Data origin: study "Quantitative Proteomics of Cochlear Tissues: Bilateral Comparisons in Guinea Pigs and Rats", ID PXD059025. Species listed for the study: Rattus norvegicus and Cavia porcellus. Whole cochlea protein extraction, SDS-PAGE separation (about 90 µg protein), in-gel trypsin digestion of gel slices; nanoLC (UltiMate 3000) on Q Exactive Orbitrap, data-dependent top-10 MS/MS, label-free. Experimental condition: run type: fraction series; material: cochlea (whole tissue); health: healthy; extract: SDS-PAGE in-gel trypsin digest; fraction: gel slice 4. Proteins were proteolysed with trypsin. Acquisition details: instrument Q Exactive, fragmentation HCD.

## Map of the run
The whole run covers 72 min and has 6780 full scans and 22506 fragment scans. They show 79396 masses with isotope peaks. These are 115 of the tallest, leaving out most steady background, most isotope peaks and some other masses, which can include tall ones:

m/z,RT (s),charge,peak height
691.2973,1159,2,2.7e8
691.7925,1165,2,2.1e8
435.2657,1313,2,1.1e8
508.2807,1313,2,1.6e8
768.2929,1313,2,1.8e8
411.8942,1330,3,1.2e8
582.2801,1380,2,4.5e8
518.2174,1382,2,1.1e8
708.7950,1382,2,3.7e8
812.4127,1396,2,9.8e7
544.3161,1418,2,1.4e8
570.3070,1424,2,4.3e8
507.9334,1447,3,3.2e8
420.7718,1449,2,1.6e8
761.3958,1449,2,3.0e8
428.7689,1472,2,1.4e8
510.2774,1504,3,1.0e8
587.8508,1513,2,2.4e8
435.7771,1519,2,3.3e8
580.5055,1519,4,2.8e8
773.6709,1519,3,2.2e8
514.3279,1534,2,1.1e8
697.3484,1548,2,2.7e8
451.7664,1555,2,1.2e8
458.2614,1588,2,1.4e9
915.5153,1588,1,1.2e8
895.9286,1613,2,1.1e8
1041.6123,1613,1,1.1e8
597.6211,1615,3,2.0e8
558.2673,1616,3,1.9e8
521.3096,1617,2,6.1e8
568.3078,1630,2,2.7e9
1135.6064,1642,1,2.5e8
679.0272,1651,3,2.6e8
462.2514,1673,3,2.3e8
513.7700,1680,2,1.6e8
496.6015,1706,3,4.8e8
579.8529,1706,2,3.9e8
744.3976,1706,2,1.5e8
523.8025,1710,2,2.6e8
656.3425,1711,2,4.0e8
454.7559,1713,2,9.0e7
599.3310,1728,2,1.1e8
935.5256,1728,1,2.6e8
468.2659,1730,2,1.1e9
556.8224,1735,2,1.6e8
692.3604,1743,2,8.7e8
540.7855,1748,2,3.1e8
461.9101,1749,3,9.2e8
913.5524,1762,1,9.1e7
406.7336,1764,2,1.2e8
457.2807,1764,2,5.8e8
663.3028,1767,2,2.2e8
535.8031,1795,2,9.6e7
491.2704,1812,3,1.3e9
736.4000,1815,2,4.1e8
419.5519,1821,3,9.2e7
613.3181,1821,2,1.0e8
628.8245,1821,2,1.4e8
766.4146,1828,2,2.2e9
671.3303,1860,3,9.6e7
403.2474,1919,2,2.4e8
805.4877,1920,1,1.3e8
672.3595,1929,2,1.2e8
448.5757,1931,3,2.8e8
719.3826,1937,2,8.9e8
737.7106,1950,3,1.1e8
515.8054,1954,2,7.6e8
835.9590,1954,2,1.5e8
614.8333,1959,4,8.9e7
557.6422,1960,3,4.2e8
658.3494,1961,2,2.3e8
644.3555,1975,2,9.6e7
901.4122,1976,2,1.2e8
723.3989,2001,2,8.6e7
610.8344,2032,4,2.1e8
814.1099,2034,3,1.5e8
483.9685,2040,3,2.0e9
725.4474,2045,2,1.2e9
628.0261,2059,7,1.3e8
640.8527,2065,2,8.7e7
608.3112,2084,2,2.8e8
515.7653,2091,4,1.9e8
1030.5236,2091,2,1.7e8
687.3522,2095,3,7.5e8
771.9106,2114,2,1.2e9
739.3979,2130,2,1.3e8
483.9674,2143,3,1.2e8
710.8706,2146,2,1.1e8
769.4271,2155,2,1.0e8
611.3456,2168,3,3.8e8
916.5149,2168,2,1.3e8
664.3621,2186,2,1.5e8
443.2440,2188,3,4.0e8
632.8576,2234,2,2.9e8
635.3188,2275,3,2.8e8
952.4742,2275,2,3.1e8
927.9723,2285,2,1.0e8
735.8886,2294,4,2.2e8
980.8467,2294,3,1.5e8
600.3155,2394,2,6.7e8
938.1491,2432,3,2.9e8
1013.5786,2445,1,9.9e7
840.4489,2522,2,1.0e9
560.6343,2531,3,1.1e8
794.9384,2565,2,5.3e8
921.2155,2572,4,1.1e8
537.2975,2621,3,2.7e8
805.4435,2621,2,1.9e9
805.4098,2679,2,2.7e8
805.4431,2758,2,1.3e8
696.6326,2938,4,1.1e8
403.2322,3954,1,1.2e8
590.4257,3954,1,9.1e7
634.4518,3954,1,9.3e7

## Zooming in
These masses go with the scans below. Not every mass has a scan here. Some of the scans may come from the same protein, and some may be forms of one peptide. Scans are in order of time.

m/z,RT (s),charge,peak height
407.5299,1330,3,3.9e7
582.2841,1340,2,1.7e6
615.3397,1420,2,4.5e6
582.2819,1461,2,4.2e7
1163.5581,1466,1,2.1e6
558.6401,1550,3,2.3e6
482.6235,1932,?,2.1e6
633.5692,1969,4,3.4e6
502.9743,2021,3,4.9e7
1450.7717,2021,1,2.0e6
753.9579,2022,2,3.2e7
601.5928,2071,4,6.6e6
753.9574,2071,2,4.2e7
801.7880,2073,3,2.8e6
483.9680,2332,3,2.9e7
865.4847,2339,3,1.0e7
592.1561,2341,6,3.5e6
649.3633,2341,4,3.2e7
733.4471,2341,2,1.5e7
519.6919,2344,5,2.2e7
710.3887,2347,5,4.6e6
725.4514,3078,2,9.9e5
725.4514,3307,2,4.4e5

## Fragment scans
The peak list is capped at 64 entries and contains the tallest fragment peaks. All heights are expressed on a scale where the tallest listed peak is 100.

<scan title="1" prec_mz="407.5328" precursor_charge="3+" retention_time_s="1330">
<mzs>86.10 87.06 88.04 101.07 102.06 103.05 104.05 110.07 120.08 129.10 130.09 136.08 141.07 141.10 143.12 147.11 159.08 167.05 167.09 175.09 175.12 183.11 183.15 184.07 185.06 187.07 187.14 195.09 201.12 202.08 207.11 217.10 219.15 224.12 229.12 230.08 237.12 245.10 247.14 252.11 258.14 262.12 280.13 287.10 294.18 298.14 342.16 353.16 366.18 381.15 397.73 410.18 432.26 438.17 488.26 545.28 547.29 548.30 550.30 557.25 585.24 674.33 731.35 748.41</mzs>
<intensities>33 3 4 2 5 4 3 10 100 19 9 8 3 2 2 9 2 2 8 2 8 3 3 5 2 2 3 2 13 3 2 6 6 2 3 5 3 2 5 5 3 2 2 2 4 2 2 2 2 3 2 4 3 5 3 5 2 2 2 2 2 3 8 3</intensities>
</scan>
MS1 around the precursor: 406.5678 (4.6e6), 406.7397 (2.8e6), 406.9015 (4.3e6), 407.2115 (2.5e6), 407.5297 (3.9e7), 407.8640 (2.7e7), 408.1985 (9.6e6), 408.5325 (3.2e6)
Peaks accounted for:
y(1) 147.11
y(2) 294.18
y(3) 488.26
y(4) 545.28
y(5) 674.33
y(6) 731.35
y(6)(2+) 366.18
b(2) 262.12
y(1)-18 129.10
y(1)-17 130.09
b(2)-17 245.10
int. GE-28 159.08
int. GE 187.07
int. DL-28 201.12
int. ND-28 202.08
int. GH[+57.0215]-28 224.12
int. DL 229.12
int. ND 230.08
int. GH[+57.0215] 252.11
int. H[+57.0215]F 342.16
int. EGH[+57.0215] 381.15
int. GEGH[+57.0215] 438.17
imm L/I 86.10
imm N 87.06
imm D 88.04
imm E 102.06
imm H 110.07
imm F 120.08
First choice: FNDLGEGH[+57.0215]FK [75%]; else none of these [25%]
Protein: Albumin (ALB, Q6WDN9), if the peptide is right

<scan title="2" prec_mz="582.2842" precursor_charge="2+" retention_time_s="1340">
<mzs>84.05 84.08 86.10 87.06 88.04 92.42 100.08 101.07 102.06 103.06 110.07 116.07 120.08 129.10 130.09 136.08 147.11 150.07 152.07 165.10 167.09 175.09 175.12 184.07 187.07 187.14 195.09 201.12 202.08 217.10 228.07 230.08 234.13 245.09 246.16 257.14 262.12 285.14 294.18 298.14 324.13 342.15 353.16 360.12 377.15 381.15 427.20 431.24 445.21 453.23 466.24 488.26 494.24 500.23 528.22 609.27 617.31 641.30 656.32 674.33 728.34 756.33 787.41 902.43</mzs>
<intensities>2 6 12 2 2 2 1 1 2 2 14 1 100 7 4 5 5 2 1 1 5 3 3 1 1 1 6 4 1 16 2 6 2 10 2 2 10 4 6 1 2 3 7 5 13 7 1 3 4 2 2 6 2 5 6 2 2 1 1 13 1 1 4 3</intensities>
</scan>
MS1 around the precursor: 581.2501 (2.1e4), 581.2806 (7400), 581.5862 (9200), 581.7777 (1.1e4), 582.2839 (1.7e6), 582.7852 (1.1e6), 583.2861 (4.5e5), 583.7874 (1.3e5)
Peaks accounted for:
y(1) 147.11
y(2) 294.18
y(3) 431.24
y(4) 488.26
y(5) 617.31
y(6) 674.33
y(7) 787.41
y(8) 902.43
b(2) 262.12
b(3) 377.15
y(1)-18 129.10
y(1)-17 130.09
y(6)-18 656.32
b(2)-17 245.09
b(3)-17 360.12
b(9)-18(2+) 500.23
a(2) 234.13
int. GH-28 167.09
int. GE 187.07
int. GH 195.09
int. ND-28 202.08
int. ND 230.08
int. HF-28 257.14
int. HF 285.14
int. GHF 342.15
int. GEGH 381.15
imm E-18 84.05
imm K-17 84.08
imm L/I 86.10
imm N 87.06
imm D 88.04
imm E 102.06
imm H 110.07
imm F 120.08
First choice: FNDLGEGHFK [99%]
Protein: Albumin (ALB, Q6WDN9)

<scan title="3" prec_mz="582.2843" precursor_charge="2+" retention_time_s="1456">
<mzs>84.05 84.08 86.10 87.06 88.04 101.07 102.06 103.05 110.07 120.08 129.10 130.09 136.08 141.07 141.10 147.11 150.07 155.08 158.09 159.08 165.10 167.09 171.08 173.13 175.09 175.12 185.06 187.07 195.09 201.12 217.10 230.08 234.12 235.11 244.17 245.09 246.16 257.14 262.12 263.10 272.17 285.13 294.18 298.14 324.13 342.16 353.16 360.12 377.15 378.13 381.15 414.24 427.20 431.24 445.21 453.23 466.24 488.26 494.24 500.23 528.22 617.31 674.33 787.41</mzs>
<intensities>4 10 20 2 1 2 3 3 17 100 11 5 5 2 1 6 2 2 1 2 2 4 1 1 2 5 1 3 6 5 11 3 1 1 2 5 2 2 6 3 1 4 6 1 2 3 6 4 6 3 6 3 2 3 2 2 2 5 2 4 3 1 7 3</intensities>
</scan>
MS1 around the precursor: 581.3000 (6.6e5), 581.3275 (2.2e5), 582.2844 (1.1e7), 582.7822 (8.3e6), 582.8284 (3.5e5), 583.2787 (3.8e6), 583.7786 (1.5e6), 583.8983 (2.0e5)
Same precursor as scan 2, but 2 min later. The peaks in common include that scan's b(3), y(1), y(2), y(3), y(4), y(5), y(6) and y(7).
Peaks accounted for:
y(1) 147.11
y(2) 294.18
y(3) 431.24
y(4) 488.26
y(5) 617.31
y(6) 674.33
y(7) 787.41
b(2) 262.12
b(3) 377.15
y(1)-18 129.10
y(1)-17 130.09
b(2)-17 245.09
b(3)-17 360.12
a(2) 234.12
int. GE-28 159.08
int. GH-28 167.09
int. GE 187.07
int. GH 195.09
int. ND 230.08
int. HF-28 257.14
int. HF 285.13
int. EGH 324.13
int. GHF 342.16
int. GEGH 381.15
imm E-18 84.05
imm K-17 84.08
imm L/I 86.10
imm N 87.06
imm D 88.04
imm E 102.06
imm H 110.07
imm F 120.08
First choice: FNDLGEGHFK [99%]
Protein: Albumin (ALB, Q6WDN9)

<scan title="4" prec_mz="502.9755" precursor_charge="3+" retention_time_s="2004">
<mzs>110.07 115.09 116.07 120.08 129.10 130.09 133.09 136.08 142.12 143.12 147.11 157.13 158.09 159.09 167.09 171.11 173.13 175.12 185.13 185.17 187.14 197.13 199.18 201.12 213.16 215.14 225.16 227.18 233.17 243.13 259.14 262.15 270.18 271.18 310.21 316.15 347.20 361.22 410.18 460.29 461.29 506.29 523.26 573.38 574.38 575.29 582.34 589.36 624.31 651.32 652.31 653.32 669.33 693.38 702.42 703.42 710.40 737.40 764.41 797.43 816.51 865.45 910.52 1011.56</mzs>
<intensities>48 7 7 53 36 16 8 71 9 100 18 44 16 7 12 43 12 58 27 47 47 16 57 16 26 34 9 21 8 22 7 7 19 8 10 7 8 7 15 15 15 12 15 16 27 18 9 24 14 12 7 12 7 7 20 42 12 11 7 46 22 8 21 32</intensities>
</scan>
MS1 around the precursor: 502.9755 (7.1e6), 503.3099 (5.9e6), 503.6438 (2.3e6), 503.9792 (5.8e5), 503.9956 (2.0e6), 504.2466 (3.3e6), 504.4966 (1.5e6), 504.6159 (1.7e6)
Peaks accounted for:
y(1) 147.11
y(4) 582.34
y(5) 710.40
y(6) 797.43
y(7) 910.52
y(8) 1011.56
y(8)(2+) 506.29
b(2) 171.11
b(3) 270.18
y(1)-18 129.10
y(1)-17 130.09
y(5)-17 693.38
a(2) 143.12
int. SQH[+57.0215] 410.18
int. LSQH[+57.0215] 523.26
imm H 110.07
First choice: GLVLITLSQH[+57.0215]LQK [70%]; else none of these [30%]
Protein: Albumin (ALB, Q6WDN9), if the peptide is right

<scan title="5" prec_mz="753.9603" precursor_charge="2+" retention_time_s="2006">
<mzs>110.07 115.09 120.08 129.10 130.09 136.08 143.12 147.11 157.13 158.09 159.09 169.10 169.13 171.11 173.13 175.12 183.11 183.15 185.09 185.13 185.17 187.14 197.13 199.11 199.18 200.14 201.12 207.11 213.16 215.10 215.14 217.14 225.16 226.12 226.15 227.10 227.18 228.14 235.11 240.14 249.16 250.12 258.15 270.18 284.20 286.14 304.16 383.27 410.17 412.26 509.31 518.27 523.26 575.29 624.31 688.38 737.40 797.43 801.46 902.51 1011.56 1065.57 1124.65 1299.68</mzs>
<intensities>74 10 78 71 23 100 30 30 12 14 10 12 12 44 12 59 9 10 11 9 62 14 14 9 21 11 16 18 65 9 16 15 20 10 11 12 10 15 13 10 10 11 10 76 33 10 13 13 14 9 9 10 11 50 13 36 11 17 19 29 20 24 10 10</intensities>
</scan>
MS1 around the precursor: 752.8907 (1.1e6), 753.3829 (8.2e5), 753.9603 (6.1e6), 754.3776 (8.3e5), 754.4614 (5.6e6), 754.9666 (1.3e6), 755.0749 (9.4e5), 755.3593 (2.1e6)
Peaks accounted for:
y(1) 147.11
y(6) 797.43
y(8) 1011.56
y(9) 1124.65
b(2) 171.11
b(3) 270.18
b(4) 383.27
y(1)-18 129.10
y(1)-17 130.09
y(2)-17 258.15
a(2) 143.12
int. LSQH[+57.0215] 523.26
imm H 110.07
First choice: GLVLITLSQH[+57.0215]LQK [70%]; else none of these [30%]
Protein: Albumin (ALB, Q6WDN9), if the peptide is right

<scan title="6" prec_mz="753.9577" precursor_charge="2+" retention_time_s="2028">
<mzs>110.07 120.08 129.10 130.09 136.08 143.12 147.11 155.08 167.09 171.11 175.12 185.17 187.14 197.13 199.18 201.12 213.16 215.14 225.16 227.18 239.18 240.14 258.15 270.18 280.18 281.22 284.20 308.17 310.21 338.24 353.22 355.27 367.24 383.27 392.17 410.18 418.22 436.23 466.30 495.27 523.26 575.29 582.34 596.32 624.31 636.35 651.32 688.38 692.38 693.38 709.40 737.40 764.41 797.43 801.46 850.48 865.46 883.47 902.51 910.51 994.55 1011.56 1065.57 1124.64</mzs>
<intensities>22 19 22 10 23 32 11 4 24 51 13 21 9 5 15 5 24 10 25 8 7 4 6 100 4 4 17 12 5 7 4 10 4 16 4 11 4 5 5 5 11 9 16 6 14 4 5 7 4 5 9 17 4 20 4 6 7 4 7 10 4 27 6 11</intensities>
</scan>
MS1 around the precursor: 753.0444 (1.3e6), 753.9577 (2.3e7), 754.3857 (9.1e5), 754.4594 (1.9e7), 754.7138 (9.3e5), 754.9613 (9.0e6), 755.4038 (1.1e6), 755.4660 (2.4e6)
Peaks accounted for:
y(1) 147.11
y(4) 582.34
y(6) 797.43
y(7) 910.51
y(8) 1011.56
y(9) 1124.64
b(2) 171.11
b(3) 270.18
b(4) 383.27
y(1)-18 129.10
y(1)-17 130.09
y(2)-17 258.15
y(5)-17 693.38
a(2) 143.12
a(4) 355.27
int. LV-28 185.17
int. IT-28 187.14
int. IT-18 197.13
int. LI-28 199.18
int. LS 201.12
int. LV 213.16
int. IT 215.14
int. LI 227.18
int. H[+57.0215]L-28 280.18
int. H[+57.0215]L 308.17
int. SQH[+57.0215]-18 392.17
int. SQH[+57.0215] 410.18
int. QH[+57.0215]L 436.23
int. LSQH[+57.0215] 523.26
imm H 110.07
First choice: GLVLITLSQH[+57.0215]LQK [75%]; else none of these [25%]
Protein: Albumin (ALB, Q6WDN9), if the peptide is right

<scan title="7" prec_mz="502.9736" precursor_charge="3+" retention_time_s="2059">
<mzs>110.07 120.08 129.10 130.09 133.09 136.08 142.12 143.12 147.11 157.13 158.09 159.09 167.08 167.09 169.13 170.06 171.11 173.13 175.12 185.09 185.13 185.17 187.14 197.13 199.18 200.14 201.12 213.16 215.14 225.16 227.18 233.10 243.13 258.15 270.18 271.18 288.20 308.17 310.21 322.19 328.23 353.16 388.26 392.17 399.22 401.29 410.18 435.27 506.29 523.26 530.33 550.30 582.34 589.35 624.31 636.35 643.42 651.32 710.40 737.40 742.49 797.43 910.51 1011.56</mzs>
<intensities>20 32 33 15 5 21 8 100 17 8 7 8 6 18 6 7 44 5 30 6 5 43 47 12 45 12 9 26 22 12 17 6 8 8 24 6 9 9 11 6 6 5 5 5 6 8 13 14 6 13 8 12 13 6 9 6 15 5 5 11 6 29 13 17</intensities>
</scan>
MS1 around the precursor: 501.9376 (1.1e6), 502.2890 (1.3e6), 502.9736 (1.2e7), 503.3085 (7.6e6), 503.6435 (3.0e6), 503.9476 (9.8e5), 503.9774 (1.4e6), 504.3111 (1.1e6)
Peaks accounted for:
y(1) 147.11
y(3) 388.26
y(4) 582.34
y(5) 710.40
y(6) 797.43
y(6)(2+) 399.22
y(7) 910.51
y(8) 1011.56
y(8)(2+) 506.29
b(2) 171.11
b(3) 270.18
y(1)-18 129.10
y(1)-17 130.09
y(2)-17 258.15
a(2) 143.12
int. LIT-18 310.21
int. LIT 328.23
int. SQH[+57.0215]-18 392.17
int. SQH[+57.0215] 410.18
int. LSQH[+57.0215] 523.26
imm H 110.07
First choice: GLVLITLSQH[+57.0215]LQK [90%]
Protein: Albumin (ALB, Q6WDN9)

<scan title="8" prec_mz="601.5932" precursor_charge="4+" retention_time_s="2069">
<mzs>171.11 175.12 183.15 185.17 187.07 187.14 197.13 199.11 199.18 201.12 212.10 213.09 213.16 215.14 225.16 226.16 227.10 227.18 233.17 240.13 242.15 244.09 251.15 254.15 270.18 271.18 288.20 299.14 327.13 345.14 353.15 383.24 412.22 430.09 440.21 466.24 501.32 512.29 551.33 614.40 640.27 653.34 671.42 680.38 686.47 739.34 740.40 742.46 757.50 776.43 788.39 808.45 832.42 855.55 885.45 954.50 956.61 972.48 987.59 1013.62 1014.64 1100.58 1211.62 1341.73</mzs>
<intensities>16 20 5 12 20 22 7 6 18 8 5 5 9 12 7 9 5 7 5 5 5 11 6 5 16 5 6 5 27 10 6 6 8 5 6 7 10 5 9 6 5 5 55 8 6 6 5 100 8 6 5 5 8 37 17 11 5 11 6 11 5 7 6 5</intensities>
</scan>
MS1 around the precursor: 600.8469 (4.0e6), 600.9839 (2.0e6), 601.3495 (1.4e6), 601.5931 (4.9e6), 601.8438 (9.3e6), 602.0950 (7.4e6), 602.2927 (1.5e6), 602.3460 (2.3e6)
Relative to scan 7, this peptide measures about 896.44 Da heavier. The peaks in common include that scan's b(2) and b(3). Moved by the same mass, divided by the ion's charge: scan 7's y(8)(2+) to 954.50 (y(16)(2+) here).
Peaks accounted for:
y(4) 512.29
y(6) 788.39
y(7) 885.45
y(8) 972.48
y(9) 1100.58
y(11) 1341.73
y(16)(2+) 954.50
b(2) 171.11
b(3) 270.18
y(10)-17 1211.62
First choice: GLVLITLSQHLQKSPFEEHVK [90%]
Protein: Albumin (ALB, Q6WDN9)

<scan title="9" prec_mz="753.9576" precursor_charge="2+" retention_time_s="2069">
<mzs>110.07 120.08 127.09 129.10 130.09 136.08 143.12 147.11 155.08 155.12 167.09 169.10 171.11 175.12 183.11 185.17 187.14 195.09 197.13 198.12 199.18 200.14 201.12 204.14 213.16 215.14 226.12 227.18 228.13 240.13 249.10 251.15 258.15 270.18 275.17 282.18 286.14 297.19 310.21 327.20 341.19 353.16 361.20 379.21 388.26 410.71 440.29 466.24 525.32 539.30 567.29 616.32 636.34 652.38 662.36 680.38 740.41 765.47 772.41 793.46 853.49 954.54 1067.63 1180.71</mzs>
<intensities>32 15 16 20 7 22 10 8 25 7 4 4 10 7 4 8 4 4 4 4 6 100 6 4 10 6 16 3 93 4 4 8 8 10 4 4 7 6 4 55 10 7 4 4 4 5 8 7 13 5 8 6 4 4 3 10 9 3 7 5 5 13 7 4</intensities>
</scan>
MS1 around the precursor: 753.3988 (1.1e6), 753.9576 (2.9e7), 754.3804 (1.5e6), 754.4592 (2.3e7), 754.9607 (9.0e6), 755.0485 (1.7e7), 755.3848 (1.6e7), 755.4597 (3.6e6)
Peaks accounted for:
y(1) 147.11
y(2) 275.17
y(3) 388.26
y(4) 525.32
y(6) 740.41
y(7) 853.49
y(8) 954.54
y(9) 1067.63
y(10) 1180.71
b(2) 228.13
b(3) 327.20
b(4) 440.29
y(1)-18 129.10
y(1)-17 130.09
y(2)-17 258.15
a(2) 200.14
int. LS-18 183.11
int. LV-28 185.17
int. IT-28 187.14
int. IT-18 197.13
int. LI-28 199.18
int. LS 201.12
int. LV 213.16
int. IT 215.14
int. LI 227.18
int. HL 251.15
int. SQH 353.16
int. QHL 379.21
int. LSQH 466.24
imm H 110.07
First choice: [+57.0215]-GLVLITLSQHLQK [70%]; else none of these [30%]
Protein: Albumin (ALB, Q6WDN9), if the peptide is right

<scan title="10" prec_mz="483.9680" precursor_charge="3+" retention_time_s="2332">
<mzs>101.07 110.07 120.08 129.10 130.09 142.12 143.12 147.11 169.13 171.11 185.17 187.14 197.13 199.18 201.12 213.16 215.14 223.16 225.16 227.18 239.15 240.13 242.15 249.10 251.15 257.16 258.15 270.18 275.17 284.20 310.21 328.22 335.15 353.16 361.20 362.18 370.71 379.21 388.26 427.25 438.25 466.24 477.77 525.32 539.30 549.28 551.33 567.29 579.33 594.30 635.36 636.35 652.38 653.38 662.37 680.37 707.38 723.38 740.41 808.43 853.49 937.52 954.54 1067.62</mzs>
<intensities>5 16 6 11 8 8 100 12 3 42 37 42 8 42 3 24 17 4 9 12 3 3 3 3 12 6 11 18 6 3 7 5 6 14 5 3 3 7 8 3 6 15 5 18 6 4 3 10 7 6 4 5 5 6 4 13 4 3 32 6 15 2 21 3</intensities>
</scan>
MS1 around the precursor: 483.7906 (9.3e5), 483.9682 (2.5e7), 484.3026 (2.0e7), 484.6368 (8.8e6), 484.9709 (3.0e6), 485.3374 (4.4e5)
Compared with scan 7, this peptide measures about 57.02 Da lighter. Shared peaks include scan 7's b(2), b(3), y(1) and y(3). Moved by the same mass, divided by the ion's charge: scan 7's y(4) to 525.32, y(5) to 653.38, y(6) to 740.41, y(6)(2+) to 370.71, y(7) to 853.49.
Peaks accounted for:
y(1) 147.11
y(2) 275.17
y(3) 388.26
y(4) 525.32
y(5) 653.38
y(6) 740.41
y(6)(2+) 370.71
y(7) 853.49
y(7)(2+) 427.25
y(8) 954.54
y(8)(2+) 477.77
y(9) 1067.62
b(2) 171.11
b(3) 270.18
y(1)-18 129.10
y(1)-17 130.09
y(2)-18 257.16
y(2)-17 258.15
y(5)-17 636.35
y(6)-17 723.38
y(8)-17 937.52
a(2) 143.12
int. LV-28 185.17
int. IT-28 187.14
int. IT-18 197.13
int. LI-28 199.18
int. LS 201.12
int. LV 213.16
int. IT 215.14
int. HL-28 223.16
int. LI 227.18
int. LQ 242.15
int. HL 251.15
int. LIT-18 310.21
int. LIT 328.22
int. SQH-18 335.15
int. SQH 353.16
int. QHL 379.21
int. LSQH 466.24
imm Q 101.07
imm H 110.07
First choice: GLVLITLSQHLQK [99%]
Protein: Albumin (ALB, Q6WDN9)

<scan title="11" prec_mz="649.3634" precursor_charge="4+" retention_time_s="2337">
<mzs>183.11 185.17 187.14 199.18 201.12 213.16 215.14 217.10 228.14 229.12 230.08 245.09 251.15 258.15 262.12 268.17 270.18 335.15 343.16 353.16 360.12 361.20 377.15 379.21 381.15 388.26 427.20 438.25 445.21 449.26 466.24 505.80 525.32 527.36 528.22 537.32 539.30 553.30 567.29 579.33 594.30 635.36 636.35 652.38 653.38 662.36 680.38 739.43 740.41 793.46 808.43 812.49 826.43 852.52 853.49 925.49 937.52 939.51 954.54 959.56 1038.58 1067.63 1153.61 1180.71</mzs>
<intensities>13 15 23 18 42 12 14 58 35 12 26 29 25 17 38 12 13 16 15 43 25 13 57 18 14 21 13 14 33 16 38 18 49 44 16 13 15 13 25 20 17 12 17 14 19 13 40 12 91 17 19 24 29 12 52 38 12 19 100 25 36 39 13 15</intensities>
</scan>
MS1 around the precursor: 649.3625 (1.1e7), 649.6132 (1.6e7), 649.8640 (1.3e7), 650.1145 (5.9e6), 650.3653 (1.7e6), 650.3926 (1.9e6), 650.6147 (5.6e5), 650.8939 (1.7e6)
Compared with scan 10, this peptide measures about 1144.54 Da heavier. Shared peaks include that scan's y(3), y(4), y(5), y(6), y(7), y(8) and y(9).
Peaks accounted for:
y(3) 388.26
y(4) 525.32
y(5) 653.38
y(6) 740.41
y(7) 853.49
y(8) 954.54
y(9) 1067.63
y(10) 1180.71
b(2) 262.12
b(3) 377.15
y(2)-17 258.15
y(5)-17 636.35
y(8)-17 937.52
b(2)-17 245.09
b(3)-17 360.12
int. GLV 270.18
int. SQH-18 335.15
int. NDL 343.16
int. SQH 353.16
int. QHL 379.21
int. GEGH 381.15
int. LSQH 466.24
First choice: FNDLGEGHFKGLVLITLSQHLQK [90%]
Protein: Albumin (ALB, Q6WDN9)

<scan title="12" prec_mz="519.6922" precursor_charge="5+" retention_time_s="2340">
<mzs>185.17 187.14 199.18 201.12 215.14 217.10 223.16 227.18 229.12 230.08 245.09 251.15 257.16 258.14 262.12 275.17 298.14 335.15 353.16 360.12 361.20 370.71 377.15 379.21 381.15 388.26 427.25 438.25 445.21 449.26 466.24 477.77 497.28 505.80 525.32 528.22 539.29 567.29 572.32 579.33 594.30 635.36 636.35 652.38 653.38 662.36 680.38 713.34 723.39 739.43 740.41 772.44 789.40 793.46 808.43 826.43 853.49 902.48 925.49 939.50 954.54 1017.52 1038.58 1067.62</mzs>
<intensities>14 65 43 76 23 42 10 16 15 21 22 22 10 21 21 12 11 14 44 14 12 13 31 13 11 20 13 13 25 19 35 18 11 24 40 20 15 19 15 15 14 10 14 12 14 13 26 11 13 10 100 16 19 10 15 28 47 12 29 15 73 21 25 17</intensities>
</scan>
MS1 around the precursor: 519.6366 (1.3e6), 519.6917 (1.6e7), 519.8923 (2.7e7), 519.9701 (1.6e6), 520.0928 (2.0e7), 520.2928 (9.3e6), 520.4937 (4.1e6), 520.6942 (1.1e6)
The same neutral mass as scan 11, in a different charge state and at about the same time. Shared peaks include that scan's b(3), y(3), y(4), y(5), y(6), y(7), y(8) and y(9).
Peaks accounted for:
y(2) 275.17
y(3) 388.26
y(4) 525.32
y(5) 653.38
y(6) 740.41
y(6)(2+) 370.71
y(7) 853.49
y(7)(2+) 427.25
y(8) 954.54
y(8)(2+) 477.77
y(9) 1067.62
b(2) 262.12
b(3) 377.15
y(2)-18 257.16
y(2)-17 258.14
y(5)-17 636.35
b(2)-17 245.09
b(3)-17 360.12
int. SQH-18 335.15
int. SQH 353.16
int. QHL 379.21
int. GEGH 381.15
int. LSQH 466.24
First choice: FNDLGEGHFKGLVLITLSQHLQK [90%]
Protein: Albumin (ALB, Q6WDN9)

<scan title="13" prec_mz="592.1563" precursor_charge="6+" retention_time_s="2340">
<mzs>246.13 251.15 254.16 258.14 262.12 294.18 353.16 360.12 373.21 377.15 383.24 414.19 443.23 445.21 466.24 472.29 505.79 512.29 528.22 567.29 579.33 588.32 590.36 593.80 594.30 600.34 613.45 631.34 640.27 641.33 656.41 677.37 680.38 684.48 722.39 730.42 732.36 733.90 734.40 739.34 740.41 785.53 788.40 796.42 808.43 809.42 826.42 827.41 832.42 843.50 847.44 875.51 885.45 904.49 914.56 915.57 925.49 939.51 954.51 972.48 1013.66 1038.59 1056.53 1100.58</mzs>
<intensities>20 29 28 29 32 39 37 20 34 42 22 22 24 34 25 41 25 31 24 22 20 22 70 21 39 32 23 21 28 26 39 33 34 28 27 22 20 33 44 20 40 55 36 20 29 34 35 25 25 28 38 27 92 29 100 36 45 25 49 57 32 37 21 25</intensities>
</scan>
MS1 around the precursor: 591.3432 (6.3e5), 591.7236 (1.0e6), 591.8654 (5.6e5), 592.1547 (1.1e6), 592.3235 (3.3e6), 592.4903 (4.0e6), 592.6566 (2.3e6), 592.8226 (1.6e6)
Against scan 12, the neutral mass is about 953.47 Da heavier. Recurring here: scan 12's b(2) and b(3). Shifted by that mass, divided by the ion's charge: scan 12's y(6)(2+) to 847.44 (y(14)(2+) here), y(8)(2+) to 954.51 (y(16)(2+) here).
Peaks accounted for:
y(4) 512.29
y(5) 641.33
y(6) 788.40
y(7) 885.45
y(7)(2+) 443.23
y(8) 972.48
y(9) 1100.58
y(14)(2+) 847.44
y(16)(2+) 954.51
b(2) 262.12
b(3) 377.15
b(3)-17 360.12
int. SQH 353.16
int. PFEEHV 739.34
First choice: FNDLGEGHFKGLVLITLSQHLQKSPFEEHVK [90%]
Protein: Albumin (ALB, Q6WDN9)

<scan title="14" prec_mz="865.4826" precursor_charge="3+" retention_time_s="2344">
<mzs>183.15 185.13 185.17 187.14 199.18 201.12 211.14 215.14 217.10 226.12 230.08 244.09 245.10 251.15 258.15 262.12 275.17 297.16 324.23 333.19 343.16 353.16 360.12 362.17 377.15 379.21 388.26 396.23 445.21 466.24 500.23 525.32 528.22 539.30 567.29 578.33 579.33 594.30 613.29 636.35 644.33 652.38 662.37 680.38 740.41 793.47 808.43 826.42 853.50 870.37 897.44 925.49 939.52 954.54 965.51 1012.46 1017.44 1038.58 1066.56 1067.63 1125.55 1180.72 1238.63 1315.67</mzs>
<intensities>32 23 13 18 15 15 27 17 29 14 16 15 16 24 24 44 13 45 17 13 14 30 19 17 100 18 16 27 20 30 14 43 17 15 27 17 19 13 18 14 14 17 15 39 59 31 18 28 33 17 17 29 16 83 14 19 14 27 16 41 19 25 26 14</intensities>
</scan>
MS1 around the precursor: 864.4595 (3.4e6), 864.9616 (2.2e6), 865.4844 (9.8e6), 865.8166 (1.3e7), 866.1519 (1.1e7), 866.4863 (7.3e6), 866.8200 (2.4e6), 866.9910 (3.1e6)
The same neutral mass as scan 12, at another charge and at about the same time. The peaks in common include scan 12's b(3), y(2), y(3), y(4), y(6), y(7), y(8) and y(9).
Peaks accounted for:
y(2) 275.17
y(3) 388.26
y(4) 525.32
y(6) 740.41
y(7) 853.50
y(8) 954.54
y(9) 1067.63
y(10) 1180.72
b(2) 262.12
b(3) 377.15
b(8) 870.37
b(9) 1017.44
y(2)-17 258.15
y(5)-17 636.35
b(2)-17 245.10
b(3)-17 360.12
b(9)-18(2+) 500.23
int. GEG 244.09
int. FKG 333.19
int. NDL 343.16
int. SQH 353.16
int. QHL 379.21
int. LSQH 466.24
First choice: FNDLGEGHFKGLVLITLSQHLQK [99%]
Protein: Albumin (ALB, Q6WDN9)

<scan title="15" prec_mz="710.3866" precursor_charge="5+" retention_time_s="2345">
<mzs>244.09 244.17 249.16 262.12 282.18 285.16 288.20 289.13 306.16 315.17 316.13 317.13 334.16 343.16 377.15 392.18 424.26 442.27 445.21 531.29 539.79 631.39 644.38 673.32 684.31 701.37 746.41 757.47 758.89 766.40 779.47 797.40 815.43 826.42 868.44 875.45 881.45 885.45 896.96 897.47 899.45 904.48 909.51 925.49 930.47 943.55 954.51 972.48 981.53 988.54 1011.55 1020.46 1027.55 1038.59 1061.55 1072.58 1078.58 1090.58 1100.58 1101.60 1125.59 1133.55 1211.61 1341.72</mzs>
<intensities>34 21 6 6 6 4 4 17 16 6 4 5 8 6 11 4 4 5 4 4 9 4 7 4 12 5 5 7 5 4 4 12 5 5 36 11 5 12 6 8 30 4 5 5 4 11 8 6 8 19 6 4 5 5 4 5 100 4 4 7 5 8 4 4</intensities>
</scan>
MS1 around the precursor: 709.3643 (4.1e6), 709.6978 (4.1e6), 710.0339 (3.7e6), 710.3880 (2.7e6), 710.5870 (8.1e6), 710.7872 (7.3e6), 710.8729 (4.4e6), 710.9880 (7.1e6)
Same neutral mass as scan 13, at another charge and at about the same time. Recurring here: that scan's b(2), b(3), y(7), y(8), y(9) and y(16)(2+).
Peaks accounted for:
y(7) 885.45
y(8) 972.48
y(9) 1100.58
y(11) 1341.72
y(16)(2+) 954.51
b(2) 262.12
b(3) 377.15
y(10)-17 1211.61
First choice: FNDLGEGHFKGLVLITLSQHLQKSPFEEHVK [60%]; else none of these [40%]
Protein: Albumin (ALB, Q6WDN9), if the peptide is right

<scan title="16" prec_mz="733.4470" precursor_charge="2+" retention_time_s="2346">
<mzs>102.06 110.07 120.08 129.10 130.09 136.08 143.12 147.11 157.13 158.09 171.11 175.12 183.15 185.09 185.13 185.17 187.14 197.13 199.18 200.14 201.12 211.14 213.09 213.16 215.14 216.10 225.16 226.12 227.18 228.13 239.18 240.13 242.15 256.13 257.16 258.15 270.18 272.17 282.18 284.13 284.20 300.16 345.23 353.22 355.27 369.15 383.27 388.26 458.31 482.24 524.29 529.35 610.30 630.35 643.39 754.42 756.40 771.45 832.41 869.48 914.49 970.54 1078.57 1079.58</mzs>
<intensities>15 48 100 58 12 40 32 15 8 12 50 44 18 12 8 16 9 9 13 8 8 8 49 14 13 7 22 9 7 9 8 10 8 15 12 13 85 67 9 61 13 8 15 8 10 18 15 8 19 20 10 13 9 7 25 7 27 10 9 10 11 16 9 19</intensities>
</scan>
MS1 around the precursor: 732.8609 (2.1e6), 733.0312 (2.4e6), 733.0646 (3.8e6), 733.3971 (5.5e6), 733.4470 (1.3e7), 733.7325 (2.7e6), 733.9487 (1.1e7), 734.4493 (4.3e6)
Compared with scan 10, the neutral mass is about 16.00 Da heavier. Shared peaks include that scan's b(2), b(3), y(1) and y(3). Shifted by that mass: scan 10's y(6) to 756.40, y(8) to 970.54.
Peaks accounted for:
y(1) 147.11
y(3) 388.26
y(6) 756.40
y(8) 970.54
b(2) 171.11
b(3) 270.18
b(4) 383.27
y(1)-18 129.10
y(1)-17 130.09
y(2)-18 257.16
y(2)-17 258.15
y(4)-17 524.29
a(2) 143.12
a(4) 355.27
int. SQH[+15.9949] 369.15
int. LSQH[+15.9949] 482.24
imm H 110.07
First choice: GLVLITLSQH[+15.9949]LQK [75%]; else none of these [25%]
Protein: Albumin (ALB, Q6WDN9), if the peptide is right

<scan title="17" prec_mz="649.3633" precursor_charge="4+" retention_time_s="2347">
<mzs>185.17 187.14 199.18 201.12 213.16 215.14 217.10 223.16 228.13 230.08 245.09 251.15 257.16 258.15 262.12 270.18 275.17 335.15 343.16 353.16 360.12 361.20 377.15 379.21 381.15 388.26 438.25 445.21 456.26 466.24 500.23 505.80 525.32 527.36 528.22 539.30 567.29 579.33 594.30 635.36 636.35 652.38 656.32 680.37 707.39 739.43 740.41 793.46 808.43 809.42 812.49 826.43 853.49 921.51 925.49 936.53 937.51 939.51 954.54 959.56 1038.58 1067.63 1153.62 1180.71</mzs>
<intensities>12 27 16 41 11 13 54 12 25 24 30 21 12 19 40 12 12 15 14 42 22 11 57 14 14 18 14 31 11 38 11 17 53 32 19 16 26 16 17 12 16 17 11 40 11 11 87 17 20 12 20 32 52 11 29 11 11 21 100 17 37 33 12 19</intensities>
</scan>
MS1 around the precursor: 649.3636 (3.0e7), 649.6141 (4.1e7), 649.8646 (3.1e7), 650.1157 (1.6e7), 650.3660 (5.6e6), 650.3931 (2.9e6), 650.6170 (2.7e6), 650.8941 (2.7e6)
The same precursor as scan 11 and at about the same time. Shared peaks include scan 11's b(3), y(3), y(4), y(6), y(7), y(8), y(9) and y(10).
Peaks accounted for:
y(2) 275.17
y(3) 388.26
y(4) 525.32
y(6) 740.41
y(7) 853.49
y(8) 954.54
y(9) 1067.63
y(10) 1180.71
b(2) 262.12
b(3) 377.15
y(2)-18 257.16
y(2)-17 258.15
y(5)-17 636.35
y(8)-18 936.53
y(8)-17 937.51
b(2)-17 245.09
b(3)-17 360.12
int. GLV 270.18
int. SQH-18 335.15
int. NDL 343.16
int. SQH 353.16
int. QHL 379.21
int. GEGH 381.15
int. LSQH 466.24
First choice: FNDLGEGHFKGLVLITLSQHLQK [90%]
Protein: Albumin (ALB, Q6WDN9)

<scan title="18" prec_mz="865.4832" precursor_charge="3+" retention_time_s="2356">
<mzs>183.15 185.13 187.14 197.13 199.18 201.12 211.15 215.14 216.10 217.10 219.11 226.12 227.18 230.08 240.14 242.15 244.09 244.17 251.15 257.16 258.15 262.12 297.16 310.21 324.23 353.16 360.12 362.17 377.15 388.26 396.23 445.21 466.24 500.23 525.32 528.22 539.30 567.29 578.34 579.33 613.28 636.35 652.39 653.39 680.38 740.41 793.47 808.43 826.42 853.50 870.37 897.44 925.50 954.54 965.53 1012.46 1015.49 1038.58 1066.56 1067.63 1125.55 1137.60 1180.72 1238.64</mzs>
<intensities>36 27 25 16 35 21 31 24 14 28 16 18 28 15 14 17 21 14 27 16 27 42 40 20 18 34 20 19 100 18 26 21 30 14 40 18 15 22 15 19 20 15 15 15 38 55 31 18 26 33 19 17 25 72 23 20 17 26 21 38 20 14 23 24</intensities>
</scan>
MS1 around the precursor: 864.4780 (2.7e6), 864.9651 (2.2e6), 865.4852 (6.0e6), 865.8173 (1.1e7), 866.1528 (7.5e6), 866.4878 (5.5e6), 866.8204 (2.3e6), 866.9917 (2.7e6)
The same precursor as scan 14 and at about the same time. The peaks in common include that scan's b(8), y(3), y(4), y(6), y(7), y(8), y(9) and y(10).
Peaks accounted for:
y(3) 388.26
y(4) 525.32
y(5) 653.39
y(6) 740.41
y(7) 853.50
y(8) 954.54
y(9) 1067.63
y(10) 1180.72
b(2) 262.12
b(3) 377.15
b(8) 870.37
y(2)-18 257.16
y(2)-17 258.15
y(5)-17 636.35
b(3)-17 360.12
b(9)-18(2+) 500.23
int. GEG 244.09
int. SQH 353.16
int. LSQH 466.24
First choice: FNDLGEGHFKGLVLITLSQHLQK [90%]
Protein: Albumin (ALB, Q6WDN9)

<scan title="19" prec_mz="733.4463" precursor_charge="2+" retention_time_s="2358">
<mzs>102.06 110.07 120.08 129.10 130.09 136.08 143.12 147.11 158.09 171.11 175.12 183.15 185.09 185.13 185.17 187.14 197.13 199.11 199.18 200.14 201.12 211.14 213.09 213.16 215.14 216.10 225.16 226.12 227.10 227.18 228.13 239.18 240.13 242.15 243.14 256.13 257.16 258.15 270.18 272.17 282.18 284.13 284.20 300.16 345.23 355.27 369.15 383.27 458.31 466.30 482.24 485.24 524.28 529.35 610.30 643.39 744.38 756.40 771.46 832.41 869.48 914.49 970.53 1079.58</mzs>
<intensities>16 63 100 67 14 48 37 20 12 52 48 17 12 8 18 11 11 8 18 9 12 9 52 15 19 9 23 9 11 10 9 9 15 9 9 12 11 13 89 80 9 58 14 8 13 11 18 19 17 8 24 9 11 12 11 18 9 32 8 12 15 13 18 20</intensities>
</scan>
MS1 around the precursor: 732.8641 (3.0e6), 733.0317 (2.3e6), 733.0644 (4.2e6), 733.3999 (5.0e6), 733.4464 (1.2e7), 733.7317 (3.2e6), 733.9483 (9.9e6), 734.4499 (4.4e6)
Relative to scan 10, this peptide measures about 16.00 Da heavier. Shared peaks include scan 10's b(2), b(3) and y(1). Shifted by that mass: that scan's y(6) to 756.40, y(8) to 970.53.
Peaks accounted for:
y(1) 147.11
y(6) 756.40
y(8) 970.53
b(2) 171.11
b(3) 270.18
b(4) 383.27
y(1)-18 129.10
y(1)-17 130.09
y(2)-18 257.16
y(2)-17 258.15
y(4)-17 524.28
a(2) 143.12
a(4) 355.27
int. SQH[+15.9949] 369.15
int. LSQH[+15.9949] 482.24
imm H 110.07
First choice: GLVLITLSQH[+15.9949]LQK [70%]; else none of these [30%]
Protein: Albumin (ALB, Q6WDN9), if the peptide is right

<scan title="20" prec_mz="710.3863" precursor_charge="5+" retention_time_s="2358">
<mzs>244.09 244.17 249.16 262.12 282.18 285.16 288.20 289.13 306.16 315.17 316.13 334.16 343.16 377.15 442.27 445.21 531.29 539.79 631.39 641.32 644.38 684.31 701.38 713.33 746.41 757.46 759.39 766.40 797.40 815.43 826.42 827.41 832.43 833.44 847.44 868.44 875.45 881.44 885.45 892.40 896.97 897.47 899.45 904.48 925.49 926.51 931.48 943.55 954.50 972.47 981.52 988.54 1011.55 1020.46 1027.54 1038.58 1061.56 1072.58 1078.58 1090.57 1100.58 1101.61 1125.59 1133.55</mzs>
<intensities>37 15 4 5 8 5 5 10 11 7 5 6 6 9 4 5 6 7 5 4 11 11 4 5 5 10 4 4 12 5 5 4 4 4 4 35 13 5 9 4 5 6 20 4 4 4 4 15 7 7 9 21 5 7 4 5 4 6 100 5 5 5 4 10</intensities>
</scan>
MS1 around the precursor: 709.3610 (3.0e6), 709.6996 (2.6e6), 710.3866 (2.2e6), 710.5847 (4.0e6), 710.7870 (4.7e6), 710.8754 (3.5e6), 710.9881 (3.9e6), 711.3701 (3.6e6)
Same neutral mass as scan 13, at another charge and at about the same time. The peaks in common include scan 13's b(2), b(3), y(5), y(7), y(8), y(9), y(14)(2+) and y(16)(2+).
Peaks accounted for:
y(5) 641.32
y(7) 885.45
y(8) 972.47
y(9) 1100.58
y(14)(2+) 847.44
y(16)(2+) 954.50
b(2) 262.12
b(3) 377.15
First choice: FNDLGEGHFKGLVLITLSQHLQKSPFEEHVK [90%]
Protein: Albumin (ALB, Q6WDN9)

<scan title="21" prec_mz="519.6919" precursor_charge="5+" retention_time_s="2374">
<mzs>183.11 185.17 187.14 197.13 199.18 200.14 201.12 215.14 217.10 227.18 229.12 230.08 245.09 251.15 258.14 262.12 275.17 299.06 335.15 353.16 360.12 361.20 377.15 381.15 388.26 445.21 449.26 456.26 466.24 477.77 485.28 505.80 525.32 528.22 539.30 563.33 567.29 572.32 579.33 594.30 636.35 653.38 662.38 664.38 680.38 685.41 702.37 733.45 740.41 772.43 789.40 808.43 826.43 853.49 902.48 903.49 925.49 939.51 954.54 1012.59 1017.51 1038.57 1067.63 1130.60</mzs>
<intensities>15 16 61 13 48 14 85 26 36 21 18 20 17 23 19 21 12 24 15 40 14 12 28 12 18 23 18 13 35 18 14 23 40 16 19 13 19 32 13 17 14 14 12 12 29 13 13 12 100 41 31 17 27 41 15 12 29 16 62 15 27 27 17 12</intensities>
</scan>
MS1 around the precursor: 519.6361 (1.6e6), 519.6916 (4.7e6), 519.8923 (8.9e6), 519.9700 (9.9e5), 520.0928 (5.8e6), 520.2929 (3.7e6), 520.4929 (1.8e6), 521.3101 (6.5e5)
Same neutral mass as scan 17, in a different charge state and at about the same time. Recurring here: scan 17's b(3), y(2), y(3), y(4), y(6), y(7), y(8) and y(9).
Peaks accounted for:
y(2) 275.17
y(3) 388.26
y(4) 525.32
y(6) 740.41
y(7) 853.49
y(8) 954.54
y(8)(2+) 477.77
y(9) 1067.63
b(2) 262.12
b(3) 377.15
y(2)-17 258.14
y(5)-17 636.35
b(2)-17 245.09
b(3)-17 360.12
int. SQH-18 335.15
int. SQH 353.16
int. GEGH 381.15
int. LSQH 466.24
First choice: FNDLGEGHFKGLVLITLSQHLQK [90%]
Protein: Albumin (ALB, Q6WDN9)

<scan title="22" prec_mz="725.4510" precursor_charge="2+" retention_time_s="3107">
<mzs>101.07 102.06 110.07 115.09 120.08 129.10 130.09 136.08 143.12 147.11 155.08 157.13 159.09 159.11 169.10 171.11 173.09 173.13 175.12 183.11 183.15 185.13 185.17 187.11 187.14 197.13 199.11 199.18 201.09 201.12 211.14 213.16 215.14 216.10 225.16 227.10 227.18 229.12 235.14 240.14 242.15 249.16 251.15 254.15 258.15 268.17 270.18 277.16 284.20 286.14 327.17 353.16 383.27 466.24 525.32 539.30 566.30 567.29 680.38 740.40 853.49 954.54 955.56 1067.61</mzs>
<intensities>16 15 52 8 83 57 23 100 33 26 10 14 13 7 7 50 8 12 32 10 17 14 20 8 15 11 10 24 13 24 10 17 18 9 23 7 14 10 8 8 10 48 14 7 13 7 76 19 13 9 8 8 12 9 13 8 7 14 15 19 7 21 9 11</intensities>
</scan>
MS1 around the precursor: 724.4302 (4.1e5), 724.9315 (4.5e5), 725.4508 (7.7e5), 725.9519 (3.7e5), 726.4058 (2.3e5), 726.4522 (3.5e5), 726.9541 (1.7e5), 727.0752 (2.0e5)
Same neutral mass as scan 10, in a different charge state, but 13 min later. The peaks in common include scan 10's b(2), b(3), y(1), y(4), y(6), y(7), y(8) and y(9).
Peaks accounted for:
y(1) 147.11
y(4) 525.32
y(6) 740.40
y(7) 853.49
y(8) 954.54
y(9) 1067.61
b(2) 171.11
b(3) 270.18
b(4) 383.27
y(1)-18 129.10
y(1)-17 130.09
y(2)-17 258.15
a(2) 143.12
int. SQH 353.16
int. LSQH 466.24
imm Q 101.07
imm H 110.07
First choice: GLVLITLSQHLQK [99%]
Protein: Albumin (ALB, Q6WDN9)

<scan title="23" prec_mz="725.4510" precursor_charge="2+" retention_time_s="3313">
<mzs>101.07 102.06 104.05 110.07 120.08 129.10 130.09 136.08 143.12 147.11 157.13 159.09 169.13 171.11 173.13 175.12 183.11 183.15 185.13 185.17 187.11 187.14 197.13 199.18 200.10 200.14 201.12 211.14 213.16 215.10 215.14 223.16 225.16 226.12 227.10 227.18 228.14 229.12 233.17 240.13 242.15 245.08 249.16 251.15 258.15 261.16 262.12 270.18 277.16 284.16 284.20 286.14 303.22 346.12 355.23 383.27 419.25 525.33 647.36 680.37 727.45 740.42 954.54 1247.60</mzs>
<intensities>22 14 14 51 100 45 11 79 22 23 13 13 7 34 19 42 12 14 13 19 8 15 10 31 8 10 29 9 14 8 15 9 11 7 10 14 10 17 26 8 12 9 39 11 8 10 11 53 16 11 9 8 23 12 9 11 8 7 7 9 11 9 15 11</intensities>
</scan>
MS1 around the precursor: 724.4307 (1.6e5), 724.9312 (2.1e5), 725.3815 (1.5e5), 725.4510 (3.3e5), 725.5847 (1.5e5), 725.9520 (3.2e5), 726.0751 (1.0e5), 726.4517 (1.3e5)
Same precursor as scan 22, but 3 min later. Shared peaks include that scan's b(2), b(3), b(4), y(1) and y(8).
Peaks accounted for:
y(1) 147.11
y(8) 954.54
b(2) 171.11
b(3) 270.18
b(4) 383.27
y(1)-18 129.10
y(1)-17 130.09
y(2)-17 258.15
a(2) 143.12
imm Q 101.07
imm H 110.07
First choice: GLVLITLSQHLQK [99%]
Protein: Albumin (ALB, Q6WDN9)

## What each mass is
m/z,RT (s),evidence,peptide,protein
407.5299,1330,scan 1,FNDLGEGH[+57.0215]FK (uncertain),"ALB, if the peptide is right"
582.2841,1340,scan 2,FNDLGEGHFK,ALB
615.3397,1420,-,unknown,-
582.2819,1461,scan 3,FNDLGEGHFK,ALB
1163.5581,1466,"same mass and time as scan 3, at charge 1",FNDLGEGHFK,ALB
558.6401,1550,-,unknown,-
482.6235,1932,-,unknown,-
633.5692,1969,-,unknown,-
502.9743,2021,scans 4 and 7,GLVLITLSQH[+57.0215]LQK,ALB
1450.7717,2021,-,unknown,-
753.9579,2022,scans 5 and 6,GLVLITLSQH[+57.0215]LQK (uncertain),"ALB, if the peptide is right"
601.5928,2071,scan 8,GLVLITLSQHLQKSPFEEHVK,ALB
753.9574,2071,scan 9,[+57.0215]-GLVLITLSQHLQK (uncertain),"ALB, if the peptide is right"
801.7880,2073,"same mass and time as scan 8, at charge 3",GLVLITLSQHLQKSPFEEHVK,ALB
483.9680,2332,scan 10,GLVLITLSQHLQK,ALB
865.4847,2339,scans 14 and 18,FNDLGEGHFKGLVLITLSQHLQK,ALB
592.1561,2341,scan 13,FNDLGEGHFKGLVLITLSQHLQKSPFEEHVK,ALB
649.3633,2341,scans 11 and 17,FNDLGEGHFKGLVLITLSQHLQK,ALB
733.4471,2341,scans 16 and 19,GLVLITLSQH[+15.9949]LQK (uncertain),"ALB, if the peptide is right"
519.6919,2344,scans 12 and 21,FNDLGEGHFKGLVLITLSQHLQK,ALB
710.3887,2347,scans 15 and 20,FNDLGEGHFKGLVLITLSQHLQKSPFEEHVK,ALB
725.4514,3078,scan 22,GLVLITLSQHLQK,ALB
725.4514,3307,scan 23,GLVLITLSQHLQK,ALB

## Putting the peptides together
- Scans 2, 3, 7, 8, 10, 11, 12, 13, 14, 17, 18, 20, 21, 22 and 23: 5 peptides of Albumin (ALB, Q6WDN9). These scans cover residues 35-65 of its 608 residues. Scans 1, 4, 5, 6, 9, 15, 16 and 19 may belong here too.